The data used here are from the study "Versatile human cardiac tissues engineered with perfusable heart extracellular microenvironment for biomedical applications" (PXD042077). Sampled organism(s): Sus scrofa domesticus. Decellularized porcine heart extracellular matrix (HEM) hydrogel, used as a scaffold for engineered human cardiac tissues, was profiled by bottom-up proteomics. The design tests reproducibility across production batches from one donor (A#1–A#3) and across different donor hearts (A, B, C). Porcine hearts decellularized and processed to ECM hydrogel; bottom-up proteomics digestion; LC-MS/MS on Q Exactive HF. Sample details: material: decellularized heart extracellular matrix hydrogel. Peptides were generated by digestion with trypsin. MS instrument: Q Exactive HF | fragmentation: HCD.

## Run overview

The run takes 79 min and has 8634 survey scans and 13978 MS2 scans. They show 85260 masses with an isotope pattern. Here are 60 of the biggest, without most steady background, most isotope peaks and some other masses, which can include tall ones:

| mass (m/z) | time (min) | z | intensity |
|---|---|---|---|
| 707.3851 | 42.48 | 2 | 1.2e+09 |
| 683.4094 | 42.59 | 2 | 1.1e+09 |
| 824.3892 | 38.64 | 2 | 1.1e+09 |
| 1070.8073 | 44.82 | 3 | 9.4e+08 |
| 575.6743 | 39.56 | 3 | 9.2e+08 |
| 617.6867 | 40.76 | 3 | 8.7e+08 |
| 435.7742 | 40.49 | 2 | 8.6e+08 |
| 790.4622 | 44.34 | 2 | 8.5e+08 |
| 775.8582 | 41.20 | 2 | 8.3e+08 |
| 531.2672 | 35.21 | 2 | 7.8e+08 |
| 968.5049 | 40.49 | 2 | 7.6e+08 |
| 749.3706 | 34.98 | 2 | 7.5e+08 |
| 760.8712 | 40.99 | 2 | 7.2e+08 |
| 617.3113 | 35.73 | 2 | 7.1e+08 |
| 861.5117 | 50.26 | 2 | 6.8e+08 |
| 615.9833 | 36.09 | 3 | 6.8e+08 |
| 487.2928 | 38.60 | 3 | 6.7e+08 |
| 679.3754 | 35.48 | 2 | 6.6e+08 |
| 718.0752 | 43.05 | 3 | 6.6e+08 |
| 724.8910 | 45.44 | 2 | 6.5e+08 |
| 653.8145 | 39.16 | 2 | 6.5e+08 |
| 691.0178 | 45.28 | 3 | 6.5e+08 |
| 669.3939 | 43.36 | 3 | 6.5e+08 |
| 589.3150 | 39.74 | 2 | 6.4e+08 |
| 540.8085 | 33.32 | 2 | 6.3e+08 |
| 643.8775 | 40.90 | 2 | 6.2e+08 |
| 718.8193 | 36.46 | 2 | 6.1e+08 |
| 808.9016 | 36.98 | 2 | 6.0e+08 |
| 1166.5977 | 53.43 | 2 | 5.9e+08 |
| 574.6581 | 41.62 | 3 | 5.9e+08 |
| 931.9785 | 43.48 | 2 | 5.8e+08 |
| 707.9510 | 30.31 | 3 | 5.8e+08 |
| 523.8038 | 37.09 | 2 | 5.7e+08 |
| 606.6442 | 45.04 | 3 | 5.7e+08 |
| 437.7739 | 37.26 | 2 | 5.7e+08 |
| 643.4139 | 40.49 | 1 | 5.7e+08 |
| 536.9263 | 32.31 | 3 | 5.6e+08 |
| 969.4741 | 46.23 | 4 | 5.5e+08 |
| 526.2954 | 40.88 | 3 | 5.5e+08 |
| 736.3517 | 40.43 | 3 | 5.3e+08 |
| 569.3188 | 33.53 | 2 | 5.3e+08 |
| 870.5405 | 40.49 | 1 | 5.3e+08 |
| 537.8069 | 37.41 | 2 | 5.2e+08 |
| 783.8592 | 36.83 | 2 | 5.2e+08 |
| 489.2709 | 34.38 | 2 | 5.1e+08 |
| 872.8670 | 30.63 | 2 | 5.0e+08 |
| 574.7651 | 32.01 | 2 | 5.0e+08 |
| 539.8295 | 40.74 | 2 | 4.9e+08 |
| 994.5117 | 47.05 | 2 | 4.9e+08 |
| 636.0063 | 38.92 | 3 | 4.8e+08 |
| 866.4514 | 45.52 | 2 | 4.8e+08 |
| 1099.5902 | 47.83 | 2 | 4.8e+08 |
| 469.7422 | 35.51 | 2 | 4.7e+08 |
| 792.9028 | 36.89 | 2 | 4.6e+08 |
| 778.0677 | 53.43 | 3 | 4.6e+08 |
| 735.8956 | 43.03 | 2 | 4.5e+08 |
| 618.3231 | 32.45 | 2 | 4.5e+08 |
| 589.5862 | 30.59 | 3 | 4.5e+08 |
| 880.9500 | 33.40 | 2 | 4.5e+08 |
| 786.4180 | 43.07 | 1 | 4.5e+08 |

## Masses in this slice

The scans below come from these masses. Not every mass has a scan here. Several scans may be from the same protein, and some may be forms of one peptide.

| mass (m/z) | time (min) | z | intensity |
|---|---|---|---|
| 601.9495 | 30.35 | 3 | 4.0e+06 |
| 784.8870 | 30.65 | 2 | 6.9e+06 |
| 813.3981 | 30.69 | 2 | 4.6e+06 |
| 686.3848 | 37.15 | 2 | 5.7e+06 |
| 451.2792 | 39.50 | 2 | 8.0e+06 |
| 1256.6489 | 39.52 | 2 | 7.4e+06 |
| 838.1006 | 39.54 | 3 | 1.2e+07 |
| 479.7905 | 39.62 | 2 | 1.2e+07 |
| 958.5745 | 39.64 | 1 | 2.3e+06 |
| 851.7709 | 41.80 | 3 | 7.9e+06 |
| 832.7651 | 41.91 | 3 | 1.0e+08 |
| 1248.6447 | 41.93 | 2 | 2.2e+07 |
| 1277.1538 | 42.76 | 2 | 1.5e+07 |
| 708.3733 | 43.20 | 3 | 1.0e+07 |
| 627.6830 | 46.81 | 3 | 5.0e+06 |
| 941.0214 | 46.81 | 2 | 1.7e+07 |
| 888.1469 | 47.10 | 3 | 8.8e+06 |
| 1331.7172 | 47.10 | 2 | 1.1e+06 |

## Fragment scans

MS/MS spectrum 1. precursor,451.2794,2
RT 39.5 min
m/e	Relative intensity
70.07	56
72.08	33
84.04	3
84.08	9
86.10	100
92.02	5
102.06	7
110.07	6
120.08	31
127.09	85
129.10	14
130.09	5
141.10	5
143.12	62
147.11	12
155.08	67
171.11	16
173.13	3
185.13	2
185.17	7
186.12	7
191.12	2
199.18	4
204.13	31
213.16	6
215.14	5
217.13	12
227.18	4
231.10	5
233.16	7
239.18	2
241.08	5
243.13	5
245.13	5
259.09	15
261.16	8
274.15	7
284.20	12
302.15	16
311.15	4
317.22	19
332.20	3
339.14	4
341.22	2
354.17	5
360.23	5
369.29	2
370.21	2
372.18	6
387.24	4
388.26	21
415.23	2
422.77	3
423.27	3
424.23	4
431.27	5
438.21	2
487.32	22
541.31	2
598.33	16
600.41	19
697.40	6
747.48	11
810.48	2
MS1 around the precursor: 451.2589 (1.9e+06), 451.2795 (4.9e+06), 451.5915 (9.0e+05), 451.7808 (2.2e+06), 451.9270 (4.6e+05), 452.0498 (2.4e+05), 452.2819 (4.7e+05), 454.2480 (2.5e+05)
Peptide candidates:
1) GPFLVALGK [almost certain, 99%]
Protein: PDZ and LIM domain 5 (PDLIM5, A0A8D1KNL1)
Matched peaks: immonium L/I at 86.10; a2 at 127.09; b2 at 155.08; internal VA-28 at 143.12; immonium P at 70.07; immonium V at 72.08; y2 at 204.13; immonium F at 120.08; y5 at 487.32; y4 at 388.26; y3 at 317.22; y6 at 600.41; b3 at 302.15; internal VA at 171.11; y1-18 at 129.10; internal LVA at 284.20; internal PF-28 at 217.13; y1 at 147.11; y7 at 747.48; immonium K-17 at 84.08; internal FL at 261.16; internal FL-28 at 233.16; internal LV-28 at 185.17; y2-18 at 186.12; a3 at 274.15; internal LV at 213.16; internal FLVA at 431.27; y1-17 at 130.09; internal FLV at 360.23; internal PF at 245.13; a4 at 387.24; y8^2+i at 423.27; y8^2 at 422.77; internal AL at 185.13; internal VALG at 341.22; b4 at 415.23

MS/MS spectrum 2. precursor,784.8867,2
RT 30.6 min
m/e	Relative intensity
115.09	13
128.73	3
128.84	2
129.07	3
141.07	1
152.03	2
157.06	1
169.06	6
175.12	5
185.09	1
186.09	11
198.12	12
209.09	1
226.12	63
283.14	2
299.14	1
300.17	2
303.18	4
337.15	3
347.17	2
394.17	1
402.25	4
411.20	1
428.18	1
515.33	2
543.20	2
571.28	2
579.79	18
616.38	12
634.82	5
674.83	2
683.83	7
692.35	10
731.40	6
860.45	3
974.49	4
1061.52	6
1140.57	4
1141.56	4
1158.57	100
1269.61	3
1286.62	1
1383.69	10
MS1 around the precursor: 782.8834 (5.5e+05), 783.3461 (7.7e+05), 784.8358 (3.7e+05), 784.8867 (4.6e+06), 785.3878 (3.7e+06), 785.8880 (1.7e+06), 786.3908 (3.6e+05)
Peptide candidates:
1) GQPQPSNEDTLVQR [almost certain, 99%]
Protein: PDZ and LIM domain 5 (PDLIM5, A0A8D1KNL1)
Matched peaks: y10 at 1158.57; internal QP at 226.12; y10^2 at 579.79; internal QP-28 at 198.12; y5 at 616.38; b2 at 186.09; y12^2 at 692.35; y12 at 1383.69; y12-17^2 at 683.83; y9 at 1061.52; b2-17 at 169.06; y6 at 731.40; y1 at 175.12; y11-18^2 at 634.82; y2 at 303.18; y10-17 at 1141.56; y8 at 974.49; y10-18 at 1140.57; y3 at 402.25; y7 at 860.45; y11-17 at 1269.61; b3 at 283.14; y4 at 515.33; internal PSNED at 543.20; y10-17^2 at 571.28; b4-17 at 394.17; b4 at 411.20; y11 at 1286.62; internal PSN at 299.14; internal PSNE at 428.18; internal PS at 185.09

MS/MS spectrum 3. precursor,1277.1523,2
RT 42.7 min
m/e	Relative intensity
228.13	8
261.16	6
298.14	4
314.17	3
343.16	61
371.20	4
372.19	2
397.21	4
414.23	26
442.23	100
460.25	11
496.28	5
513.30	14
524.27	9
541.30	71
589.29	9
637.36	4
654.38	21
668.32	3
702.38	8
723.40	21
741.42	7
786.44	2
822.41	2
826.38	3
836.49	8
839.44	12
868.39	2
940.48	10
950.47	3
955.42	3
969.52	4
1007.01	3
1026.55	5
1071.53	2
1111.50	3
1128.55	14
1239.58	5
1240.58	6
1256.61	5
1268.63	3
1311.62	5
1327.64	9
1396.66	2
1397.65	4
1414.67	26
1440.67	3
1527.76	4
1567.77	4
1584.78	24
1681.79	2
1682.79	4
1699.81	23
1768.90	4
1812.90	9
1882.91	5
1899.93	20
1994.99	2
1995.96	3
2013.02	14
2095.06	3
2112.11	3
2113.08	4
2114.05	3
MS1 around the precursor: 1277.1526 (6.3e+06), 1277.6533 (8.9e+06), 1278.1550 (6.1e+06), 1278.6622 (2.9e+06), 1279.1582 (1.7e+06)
Peptide candidates:
1) (+57.02)-IGDVVLSIDGISAQGMTHLEAQNK [more likely than not, 75%]
Protein: PDZ and LIM domain 5 (PDLIM5, A0A8D1KNL1), if the peptide is right
Matched peaks: b4 at 442.23; b5 at 541.30; b3 at 343.16; y13 at 1414.67; a4 at 414.23; y15 at 1584.78; y16 at 1699.81; b7-18 at 723.40; b6 at 654.38; y18 at 1899.93; y10 at 1128.55; a5 at 513.30; y19 at 2013.02; y7 at 839.44; y4 at 460.25; y8 at 940.48; y12 at 1327.64; y5 at 589.29; y17 at 1812.90; b2 at 228.13; b8-18 at 836.49; y6 at 702.38; b7 at 741.42; y11-17+i at 1240.58; y2 at 261.16; y11 at 1256.61; y11-17 at 1239.58; b10 at 1026.55; y18-17 at 1882.91; y15-17 at 1567.77; y16-17 at 1682.79; y13-17 at 1397.65; b9 at 969.52; y14 at 1527.76; y20-17 at 2095.06; prec-17^2 at 1268.63; y19-17 at 1995.96; y19^2 at 1007.01; internal DVV at 314.17; y18^2 at 950.47; y16-18 at 1681.79; y13-18 at 1396.66; y9 at 1071.53; y3-17 at 372.19; y19-18 at 1994.99; y7-17 at 822.41

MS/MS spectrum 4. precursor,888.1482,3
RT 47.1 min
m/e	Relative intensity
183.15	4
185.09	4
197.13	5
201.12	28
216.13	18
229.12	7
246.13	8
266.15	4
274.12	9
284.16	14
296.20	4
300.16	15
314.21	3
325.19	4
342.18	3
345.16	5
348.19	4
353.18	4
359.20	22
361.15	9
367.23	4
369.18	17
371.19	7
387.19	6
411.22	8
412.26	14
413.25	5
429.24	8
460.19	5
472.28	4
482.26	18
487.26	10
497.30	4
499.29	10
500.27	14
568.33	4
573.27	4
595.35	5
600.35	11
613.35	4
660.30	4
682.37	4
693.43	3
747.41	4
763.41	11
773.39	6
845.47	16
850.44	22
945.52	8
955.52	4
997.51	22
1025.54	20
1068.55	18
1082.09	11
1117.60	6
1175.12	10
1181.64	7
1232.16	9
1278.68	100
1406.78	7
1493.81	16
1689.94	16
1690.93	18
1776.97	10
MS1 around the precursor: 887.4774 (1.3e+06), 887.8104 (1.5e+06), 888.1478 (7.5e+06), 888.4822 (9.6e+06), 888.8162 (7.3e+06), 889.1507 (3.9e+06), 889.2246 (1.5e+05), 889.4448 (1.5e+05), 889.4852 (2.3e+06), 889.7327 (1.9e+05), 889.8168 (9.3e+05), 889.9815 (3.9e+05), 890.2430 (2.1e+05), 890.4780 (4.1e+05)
Peptide candidates:
1) SLLDALC(+57.02)ISPVSKPLAFSYLQPSR [almost certain, 99%]
Protein: PDZ and LIM domain 5 (PDLIM5, A0A8D1KNL1)
Matched peaks: y11 at 1278.68; b2 at 201.12; y3 at 359.20; y7 at 850.44; y8 at 997.51; y18^2 at 1025.54; internal SK at 216.13; y15+i at 1690.93; b5-18 at 482.26; y9 at 1068.55; y15^2 at 845.47; y15 at 1689.94; y13 at 1493.81; internal LDA at 300.16; internal SPV at 284.16; internal PVSK at 412.26; b5 at 500.27; y6 at 763.41; y19^2 at 1082.09; y5 at 600.35; y16 at 1776.97; y21^2 at 1175.12; y4 at 487.26; internal LC(+57.02) at 274.12; internal C(+57.02)IS at 361.15; b4 at 429.24; internal LC(+57.02)-28 at 246.13; b4-18 at 411.22; y12 at 1406.78; internal LD at 229.12; internal SPVS at 371.19; y10 at 1181.64; b7 at 773.39; y20^2 at 1117.60; b6-18 at 595.35; internal ALC(+57.02) at 345.16; internal DALC(+57.02) at 460.19; internal PV at 197.13; a5 at 472.28; b6 at 613.35; internal SPV-18 at 266.15; y13^2 at 747.41; internal SP at 185.09; b3-18 at 296.20; y3-17 at 342.18; b3 at 314.21

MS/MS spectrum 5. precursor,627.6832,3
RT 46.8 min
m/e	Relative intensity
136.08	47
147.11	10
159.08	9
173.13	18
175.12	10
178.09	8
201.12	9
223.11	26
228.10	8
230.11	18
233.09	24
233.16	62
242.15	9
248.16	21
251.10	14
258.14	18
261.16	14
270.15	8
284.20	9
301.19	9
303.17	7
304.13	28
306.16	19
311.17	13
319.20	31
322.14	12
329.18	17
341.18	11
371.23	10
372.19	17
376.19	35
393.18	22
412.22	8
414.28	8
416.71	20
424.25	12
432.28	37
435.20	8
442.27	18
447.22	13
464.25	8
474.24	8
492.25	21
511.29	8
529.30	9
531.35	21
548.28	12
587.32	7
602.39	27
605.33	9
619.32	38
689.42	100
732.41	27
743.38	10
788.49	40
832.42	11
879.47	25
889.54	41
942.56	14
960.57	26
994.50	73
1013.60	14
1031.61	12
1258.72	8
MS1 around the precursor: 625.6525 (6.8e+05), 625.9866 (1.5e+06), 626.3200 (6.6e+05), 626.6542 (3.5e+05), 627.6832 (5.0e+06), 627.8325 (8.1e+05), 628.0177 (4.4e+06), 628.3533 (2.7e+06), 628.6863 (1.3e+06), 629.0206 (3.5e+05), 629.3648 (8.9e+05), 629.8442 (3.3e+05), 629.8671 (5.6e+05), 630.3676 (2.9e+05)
Peptide candidates:
1) YSAAVLSSAAATVSAVLATK [almost certain, 99%]
Protein: PDZ and LIM domain 5 (PDLIM5, A0A8D1KNL1)
Matched peaks: y7 at 689.42; immonium Y at 136.08; y9 at 889.54; y8 at 788.49; y4 at 432.28; y3 at 319.20; b3-18 at 304.13; y6 at 602.39; y10 at 960.57; a2 at 223.11; b2-18 at 233.09; b4 at 393.18; y2 at 248.16; b5 at 492.25; y5 at 531.35; internal SAA at 230.11; internal LS-28 at 173.13; internal VSA at 258.14; internal SAAV at 329.18; y10-18 at 942.56; b2 at 251.10; y11-18 at 1013.60; y11 at 1031.61; b3 at 322.14; b9-18 at 832.42; internal AVLS at 371.23; y1 at 147.11; internal AAV at 242.15; internal LS at 201.12; b6 at 605.33; internal AVL at 284.20; internal SA at 159.08; y3-18 at 301.19; y4-18 at 414.28; b5-18 at 474.24; b6-18 at 587.32
Looks chimeric with: FIDFLAIEMR [z=2] - y1 at 175.12; b2 at 261.16; y2 at 306.16; b3 at 376.19; y4 at 548.28; y5 at 619.32; y6 at 732.41; y7 at 879.47; y8 at 994.50

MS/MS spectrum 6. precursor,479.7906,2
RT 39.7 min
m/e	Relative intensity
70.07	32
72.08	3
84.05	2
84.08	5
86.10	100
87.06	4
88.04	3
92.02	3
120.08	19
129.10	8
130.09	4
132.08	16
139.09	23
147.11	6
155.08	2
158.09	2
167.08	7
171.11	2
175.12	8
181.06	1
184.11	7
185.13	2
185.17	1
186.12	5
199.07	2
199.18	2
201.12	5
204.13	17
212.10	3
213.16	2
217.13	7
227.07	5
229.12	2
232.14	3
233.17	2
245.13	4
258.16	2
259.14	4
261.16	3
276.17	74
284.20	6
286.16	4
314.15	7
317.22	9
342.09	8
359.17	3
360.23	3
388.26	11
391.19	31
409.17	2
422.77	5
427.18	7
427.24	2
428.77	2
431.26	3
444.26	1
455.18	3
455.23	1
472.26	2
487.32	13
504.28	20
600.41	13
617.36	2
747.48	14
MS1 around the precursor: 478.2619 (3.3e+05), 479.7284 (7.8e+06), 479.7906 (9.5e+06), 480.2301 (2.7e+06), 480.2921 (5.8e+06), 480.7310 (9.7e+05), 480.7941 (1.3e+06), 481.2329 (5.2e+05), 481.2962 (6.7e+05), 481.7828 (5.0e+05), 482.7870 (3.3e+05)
Against scan 1, this peptide measures about 57.02 Da heavier. Shared peaks include scan 1's y1, y2, y3, y4, y5, y6, y7 and y8^2. Shifted by that mass: that scan's b2 to 212.10, b3 to 359.17, b4 to 472.26.
Peptide candidates:
1) (+57.02)-GPFLVALGK [highly likely, 85%]
Protein: PDZ and LIM domain 5 (PDLIM5, A0A8D1KNL1)
Matched peaks: immonium L/I at 86.10; immonium P at 70.07; immonium F at 120.08; y2 at 204.13; y7 at 747.48; y6 at 600.41; y5 at 487.32; y4 at 388.26; y3 at 317.22; y1-18 at 129.10; internal PF-28 at 217.13; a2 at 184.11; y1 at 147.11; internal LVA at 284.20; y8^2 at 422.77; y2-18 at 186.12; immonium K-17 at 84.08; internal PF at 245.13; y1-17 at 130.09; a1 at 87.06; internal FL at 261.16; b2 at 212.10; immonium V at 72.08; internal FLVA at 431.26; internal FLV at 360.23; b3 at 359.17; internal FL-28 at 233.17; internal LV at 213.16; b4 at 472.26; internal AL at 185.13; internal VA at 171.11; a4 at 444.26; internal LV-28 at 185.17

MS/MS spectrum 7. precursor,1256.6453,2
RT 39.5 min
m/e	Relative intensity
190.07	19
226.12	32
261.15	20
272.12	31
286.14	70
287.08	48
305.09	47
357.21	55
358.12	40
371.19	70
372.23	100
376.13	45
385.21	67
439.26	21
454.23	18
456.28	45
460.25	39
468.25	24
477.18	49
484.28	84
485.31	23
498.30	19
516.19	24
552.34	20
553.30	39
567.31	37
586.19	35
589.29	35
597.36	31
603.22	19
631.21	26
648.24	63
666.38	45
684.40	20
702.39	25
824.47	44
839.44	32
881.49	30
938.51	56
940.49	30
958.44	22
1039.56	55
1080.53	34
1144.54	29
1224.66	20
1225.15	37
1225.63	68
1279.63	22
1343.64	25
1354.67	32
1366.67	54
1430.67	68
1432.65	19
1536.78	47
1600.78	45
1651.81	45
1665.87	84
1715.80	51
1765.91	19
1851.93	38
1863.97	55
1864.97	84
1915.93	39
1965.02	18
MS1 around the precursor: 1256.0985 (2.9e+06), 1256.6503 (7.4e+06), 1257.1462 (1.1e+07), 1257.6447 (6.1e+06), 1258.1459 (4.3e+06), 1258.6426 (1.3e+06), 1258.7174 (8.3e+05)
Peptide candidates:
1) IGDVVLSIDGISAQGM(+15.99)THLEAQNK [almost certain, 99%]
Protein: PDZ and LIM domain 5 (PDLIM5, A0A8D1KNL1)
Matched peaks: b5 at 484.28; internal GDVV at 371.19; b3 at 286.14; y13 at 1430.67; b4 at 385.21; a4 at 357.21; y13-64 at 1366.67; y16 at 1715.80; y15-64 at 1536.78; a5 at 456.28; y15 at 1600.78; y16-64 at 1651.81; b7-18 at 666.38; y18 at 1915.93; y4 at 460.25; y5 at 589.29; y7 at 839.44; internal GDV at 272.12; b6 at 597.36; y8 at 940.49; y10 at 1144.54; y12 at 1343.64; y6 at 702.39; y2 at 261.15; b7 at 684.40

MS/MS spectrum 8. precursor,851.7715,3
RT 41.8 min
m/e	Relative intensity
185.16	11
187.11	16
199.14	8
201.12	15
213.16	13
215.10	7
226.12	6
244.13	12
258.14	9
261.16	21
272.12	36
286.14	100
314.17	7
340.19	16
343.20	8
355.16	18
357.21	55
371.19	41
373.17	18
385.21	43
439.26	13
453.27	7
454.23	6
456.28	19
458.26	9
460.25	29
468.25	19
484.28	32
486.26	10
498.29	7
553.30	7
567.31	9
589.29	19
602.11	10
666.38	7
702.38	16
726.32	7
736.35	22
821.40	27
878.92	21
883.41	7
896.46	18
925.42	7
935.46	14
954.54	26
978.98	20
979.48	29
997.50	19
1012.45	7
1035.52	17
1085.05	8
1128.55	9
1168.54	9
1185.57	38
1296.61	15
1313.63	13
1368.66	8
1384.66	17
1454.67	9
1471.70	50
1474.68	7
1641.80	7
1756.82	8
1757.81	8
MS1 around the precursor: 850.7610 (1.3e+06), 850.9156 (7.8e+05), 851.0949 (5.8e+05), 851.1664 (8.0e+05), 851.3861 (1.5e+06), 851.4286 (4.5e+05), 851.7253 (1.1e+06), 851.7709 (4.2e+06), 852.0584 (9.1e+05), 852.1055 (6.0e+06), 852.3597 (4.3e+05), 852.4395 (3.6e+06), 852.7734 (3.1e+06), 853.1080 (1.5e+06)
Against scan 7, this peptide measures about 41.02 Da heavier. The peaks in common include that scan's b3, b4, b5, y2, y4, y5 and y6. Shifted by that mass: that scan's y10 to 1185.57, y12 to 1384.66, y13 to 1471.70, y15 to 1641.80, y16 to 1756.82.
Peptide candidates:
1) IGDVVLSIDGISAQGMTH(+57.02)LEAQNK [highly likely, 90%]
Protein: PDZ and LIM domain 5 (PDLIM5, A0A8D1KNL1)
Matched peaks: b3 at 286.14; a4 at 357.21; y13 at 1471.70; b4 at 385.21; internal GDVV at 371.19; y10 at 1185.57; internal GDV at 272.12; b5 at 484.28; y4 at 460.25; y18^2+i at 979.48; y15^2 at 821.40; y13^2 at 736.35; y16^2 at 878.92; y2 at 261.16; y18^2 at 978.98; a5 at 456.28; y8 at 997.50; y5 at 589.29; y7 at 896.46; internal SIDG at 373.17; y12 at 1384.66; y19^2 at 1035.52; y6 at 702.38; internal DV-28 at 187.11; internal LS at 201.12; y11-17 at 1296.61; y17^2 at 935.46; internal VL at 213.16; y11 at 1313.63; y2-17 at 244.13; internal VL-28 at 185.16; a3 at 258.14; y10-17 at 1168.54; y13-17 at 1454.67; y9 at 1128.55; y16 at 1756.82; internal VV at 199.14; y20^2 at 1085.05; y15 at 1641.80; b7-18 at 666.38; internal DV at 215.10; internal DVV at 314.17

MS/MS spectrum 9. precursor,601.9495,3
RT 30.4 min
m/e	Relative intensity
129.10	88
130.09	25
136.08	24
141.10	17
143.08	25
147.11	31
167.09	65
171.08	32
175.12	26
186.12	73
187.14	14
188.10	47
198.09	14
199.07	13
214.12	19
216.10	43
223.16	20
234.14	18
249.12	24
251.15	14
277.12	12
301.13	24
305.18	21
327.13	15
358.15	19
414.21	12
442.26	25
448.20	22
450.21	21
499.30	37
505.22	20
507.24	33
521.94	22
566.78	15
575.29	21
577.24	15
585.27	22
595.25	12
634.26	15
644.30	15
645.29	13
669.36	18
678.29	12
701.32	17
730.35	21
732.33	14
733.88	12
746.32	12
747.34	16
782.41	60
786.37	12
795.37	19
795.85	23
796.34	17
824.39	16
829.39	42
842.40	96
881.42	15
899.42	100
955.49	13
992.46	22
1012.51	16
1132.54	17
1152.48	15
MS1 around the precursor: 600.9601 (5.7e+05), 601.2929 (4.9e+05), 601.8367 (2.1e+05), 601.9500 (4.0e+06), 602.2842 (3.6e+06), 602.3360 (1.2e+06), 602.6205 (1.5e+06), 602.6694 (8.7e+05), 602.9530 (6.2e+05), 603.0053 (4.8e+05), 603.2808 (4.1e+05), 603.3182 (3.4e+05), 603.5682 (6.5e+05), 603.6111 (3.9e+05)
Peptide candidates:
1) NTEFYHIPTH(+57.02)SDASK [more likely than not, 65%]
2) NTEFYH(+57.02)IPTHSDASK [less likely, 10%]
Protein: PDZ and LIM domain 5 (PDLIM5, A0A8D1KNL1), if the peptide is right
Matched peaks for the leading candidate: y8 at 899.42; y1-18 at 129.10; a2 at 188.10; b2 at 216.10; y5 at 507.24; y1 at 147.11; y1-17 at 130.09; immonium Y at 136.08; internal FYH at 448.20; y10^2 at 575.29; y8^2 at 450.21; y12^2 at 730.35; y3 at 305.18; y2 at 234.14; y6 at 701.32; y10-17 at 1132.54; y9 at 1012.51; b3-18 at 327.13; y8-18 at 881.42; y10-17^2 at 566.78; internal EFYH at 577.24; b2-18 at 198.09; b2-17 at 199.07; internal PTH(+57.02)SD at 595.25; internal YHI at 414.21

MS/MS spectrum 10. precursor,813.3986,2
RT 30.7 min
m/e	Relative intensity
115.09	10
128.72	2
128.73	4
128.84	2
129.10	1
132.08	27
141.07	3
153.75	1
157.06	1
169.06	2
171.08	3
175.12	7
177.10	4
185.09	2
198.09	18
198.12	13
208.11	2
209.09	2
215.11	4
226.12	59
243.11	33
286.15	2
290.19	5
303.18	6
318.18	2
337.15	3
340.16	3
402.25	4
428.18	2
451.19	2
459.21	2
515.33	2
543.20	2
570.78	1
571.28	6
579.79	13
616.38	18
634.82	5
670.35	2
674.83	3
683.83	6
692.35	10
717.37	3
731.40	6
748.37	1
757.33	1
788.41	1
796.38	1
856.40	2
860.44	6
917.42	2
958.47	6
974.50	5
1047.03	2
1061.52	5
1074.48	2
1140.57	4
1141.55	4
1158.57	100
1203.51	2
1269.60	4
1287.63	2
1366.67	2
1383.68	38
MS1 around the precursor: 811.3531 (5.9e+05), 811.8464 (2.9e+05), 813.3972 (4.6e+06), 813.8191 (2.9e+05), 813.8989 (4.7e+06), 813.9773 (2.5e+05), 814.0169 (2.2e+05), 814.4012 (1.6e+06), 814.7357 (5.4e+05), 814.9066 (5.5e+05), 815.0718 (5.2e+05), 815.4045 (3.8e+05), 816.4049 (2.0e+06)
Against scan 2, the neutral mass is about 57.02 Da heavier. Shared peaks include that scan's y6, y7, y8, y9, y10, y10^2, y12 and y12^2. Shifted by that mass: scan 2's b2 to 243.11, b3 to 340.16.
Peptide candidates:
1) (+57.02)-GQPQPSNEDTLVQR [more likely than not, 70%]
Protein: PDZ and LIM domain 5 (PDLIM5, A0A8D1KNL1), if the peptide is right
Matched peaks: y10 at 1158.57; internal QP at 226.12; y12 at 1383.68; b2 at 243.11; y5 at 616.38; y10^2 at 579.79; internal QP-28 at 198.12; y12^2 at 692.35; y1 at 175.12; y6 at 731.40; y2 at 303.18; y12-17^2 at 683.83; y10-17^2 at 571.28; y7 at 860.44; y9 at 1061.52; y11-18^2 at 634.82; y8 at 974.50; y10-18 at 1140.57; y10-17 at 1141.55; a2 at 215.11; y3 at 402.25; y11-17 at 1269.60; b3 at 340.16; b4-17 at 451.19; y12-17 at 1366.67; y4 at 515.33; internal PSNE at 428.18; y2-17 at 286.15; internal PS at 185.09; y10-18^2 at 570.78

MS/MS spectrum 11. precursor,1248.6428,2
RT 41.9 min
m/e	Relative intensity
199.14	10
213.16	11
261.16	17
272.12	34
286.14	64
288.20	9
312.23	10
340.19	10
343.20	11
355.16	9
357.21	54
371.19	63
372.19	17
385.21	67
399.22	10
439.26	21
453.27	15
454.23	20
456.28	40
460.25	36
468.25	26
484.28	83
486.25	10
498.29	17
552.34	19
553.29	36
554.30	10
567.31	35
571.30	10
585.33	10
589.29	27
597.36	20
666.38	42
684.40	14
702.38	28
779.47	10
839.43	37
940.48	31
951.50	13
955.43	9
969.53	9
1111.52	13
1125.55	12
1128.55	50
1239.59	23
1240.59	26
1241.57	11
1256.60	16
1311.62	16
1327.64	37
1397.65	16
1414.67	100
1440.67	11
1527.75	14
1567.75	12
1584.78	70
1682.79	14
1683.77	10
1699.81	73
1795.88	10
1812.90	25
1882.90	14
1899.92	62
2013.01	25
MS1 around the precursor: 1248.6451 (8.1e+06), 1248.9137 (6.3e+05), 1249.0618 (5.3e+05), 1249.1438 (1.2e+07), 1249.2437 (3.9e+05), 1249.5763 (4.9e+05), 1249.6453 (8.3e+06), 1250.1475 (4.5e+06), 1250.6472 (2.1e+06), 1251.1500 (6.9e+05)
Compared with scan 8, this peptide measures about 57.02 Da lighter. Recurring here: that scan's b3, b4, b5, y2, y4, y5 and y6. Moved by the same mass: that scan's y7 to 839.43, y8 to 940.48, y10 to 1128.55, y11 to 1256.60, y12 to 1327.64.
Peptide candidates:
1) IGDVVLSIDGISAQGMTHLEAQNK [almost certain, 99%]
Protein: PDZ and LIM domain 5 (PDLIM5, A0A8D1KNL1)
Matched peaks: y13 at 1414.67; b5 at 484.28; y16 at 1699.81; y15 at 1584.78; b4 at 385.21; b3 at 286.14; internal GDVV at 371.19; y18 at 1899.92; a4 at 357.21; y10 at 1128.55; b7-18 at 666.38; a5 at 456.28; y12 at 1327.64; y7 at 839.43; y4 at 460.25; internal GDV at 272.12; y8 at 940.48; y6 at 702.38; y5 at 589.29; y19 at 2013.01; y17 at 1812.90; b6 at 597.36; y3-17 at 372.19; y2 at 261.16; y11 at 1256.60; y13-17 at 1397.65; y16-17 at 1682.79; b7 at 684.40; y14 at 1527.75; y18-17 at 1882.90; y10-17 at 1111.52; y15-17 at 1567.75; internal VL at 213.16; y17-17 at 1795.88; internal VV at 199.14; internal VVL at 312.23; b8-18 at 779.47; internal IDGI at 399.22; b10 at 969.53

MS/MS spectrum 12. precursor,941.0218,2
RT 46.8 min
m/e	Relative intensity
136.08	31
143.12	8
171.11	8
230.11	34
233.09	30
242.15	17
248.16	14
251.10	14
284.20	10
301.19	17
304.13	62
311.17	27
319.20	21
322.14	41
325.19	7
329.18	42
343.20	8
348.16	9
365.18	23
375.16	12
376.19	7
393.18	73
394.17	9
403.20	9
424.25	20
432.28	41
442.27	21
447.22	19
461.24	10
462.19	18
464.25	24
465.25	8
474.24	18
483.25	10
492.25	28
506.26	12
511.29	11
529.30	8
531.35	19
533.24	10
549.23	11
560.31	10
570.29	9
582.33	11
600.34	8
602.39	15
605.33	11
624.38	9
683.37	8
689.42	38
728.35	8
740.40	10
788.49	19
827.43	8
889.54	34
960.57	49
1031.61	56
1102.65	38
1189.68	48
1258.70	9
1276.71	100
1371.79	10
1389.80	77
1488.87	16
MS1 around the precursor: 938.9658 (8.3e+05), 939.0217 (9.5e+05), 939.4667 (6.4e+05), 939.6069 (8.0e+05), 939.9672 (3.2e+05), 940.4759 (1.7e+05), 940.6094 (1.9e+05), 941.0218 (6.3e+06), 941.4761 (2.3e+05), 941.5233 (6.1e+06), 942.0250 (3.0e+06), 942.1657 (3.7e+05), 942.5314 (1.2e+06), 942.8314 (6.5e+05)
Same neutral mass as scan 5, in a different charge state and at about the same time. Recurring here: scan 5's y4, y5, y6, y7, y8, y9, y10 and y11.
Peptide candidates:
1) YSAAVLSSAAATVSAVLATK [almost certain, 99%]
Protein: PDZ and LIM domain 5 (PDLIM5, A0A8D1KNL1)
Matched peaks: y14 at 1276.71; y15 at 1389.80; b4 at 393.18; b3-18 at 304.13; y11 at 1031.61; y10 at 960.57; y13 at 1189.68; internal SAAV at 329.18; y4 at 432.28; b3 at 322.14; y7 at 689.42; y12 at 1102.65; internal SAA at 230.11; y9 at 889.54; immonium Y at 136.08; b2-18 at 233.09; b5 at 492.25; a5 at 464.25; a4 at 365.18; y3 at 319.20; y5 at 531.35; y8 at 788.49; b5-18 at 474.24; y3-18 at 301.19; internal AAV at 242.15; y16 at 1488.87; y6 at 602.39; y2 at 248.16; b2 at 251.10; b4-18 at 375.16; b6 at 605.33; y15-18 at 1371.79; internal AVL at 284.20; y14-18 at 1258.70; internal AATV at 343.20; internal AV-28 at 143.12; internal AV at 171.11

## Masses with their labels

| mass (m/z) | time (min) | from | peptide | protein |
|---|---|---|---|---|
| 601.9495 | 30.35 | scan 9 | NTEFYHIPTH(+57.02)SDASK (uncertain) | PDLIM5, if the peptide is right |
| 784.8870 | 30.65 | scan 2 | GQPQPSNEDTLVQR | PDLIM5 |
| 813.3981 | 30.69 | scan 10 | (+57.02)-GQPQPSNEDTLVQR (uncertain) | PDLIM5, if the peptide is right |
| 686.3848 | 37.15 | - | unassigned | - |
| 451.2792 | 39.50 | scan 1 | GPFLVALGK | PDLIM5 |
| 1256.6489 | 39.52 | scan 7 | IGDVVLSIDGISAQGM(+15.99)THLEAQNK | PDLIM5 |
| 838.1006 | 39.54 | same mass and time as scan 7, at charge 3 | IGDVVLSIDGISAQGM(+15.99)THLEAQNK | PDLIM5 |
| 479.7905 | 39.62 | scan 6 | (+57.02)-GPFLVALGK | PDLIM5 |
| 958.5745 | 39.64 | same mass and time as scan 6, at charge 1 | (+57.02)-GPFLVALGK | PDLIM5 |
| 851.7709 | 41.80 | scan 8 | IGDVVLSIDGISAQGMTH(+57.02)LEAQNK | PDLIM5 |
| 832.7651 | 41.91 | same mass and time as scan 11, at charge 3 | IGDVVLSIDGISAQGMTHLEAQNK | PDLIM5 |
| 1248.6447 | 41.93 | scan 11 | IGDVVLSIDGISAQGMTHLEAQNK | PDLIM5 |
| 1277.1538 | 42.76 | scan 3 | (+57.02)-IGDVVLSIDGISAQGMTHLEAQNK (uncertain) | PDLIM5, if the peptide is right |
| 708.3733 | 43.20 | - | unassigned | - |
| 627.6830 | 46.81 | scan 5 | YSAAVLSSAAATVSAVLATK | PDLIM5 |
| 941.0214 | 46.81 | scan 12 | YSAAVLSSAAATVSAVLATK | PDLIM5 |
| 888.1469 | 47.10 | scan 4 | SLLDALC(+57.02)ISPVSKPLAFSYLQPSR | PDLIM5 |
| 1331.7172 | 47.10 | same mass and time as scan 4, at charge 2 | SLLDALC(+57.02)ISPVSKPLAFSYLQPSR | PDLIM5 |

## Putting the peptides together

- Scans 1, 2, 4, 5, 6, 7, 8, 11 and 12: 5 peptides of PDZ and LIM domain 5 (PDLIM5, A0A8D1KNL1). These scans cover residues 46-69, 273-292, 303-326, 424-437 and 459-467 of its 626 residues. Scans 3, 9 and 10 may belong here too.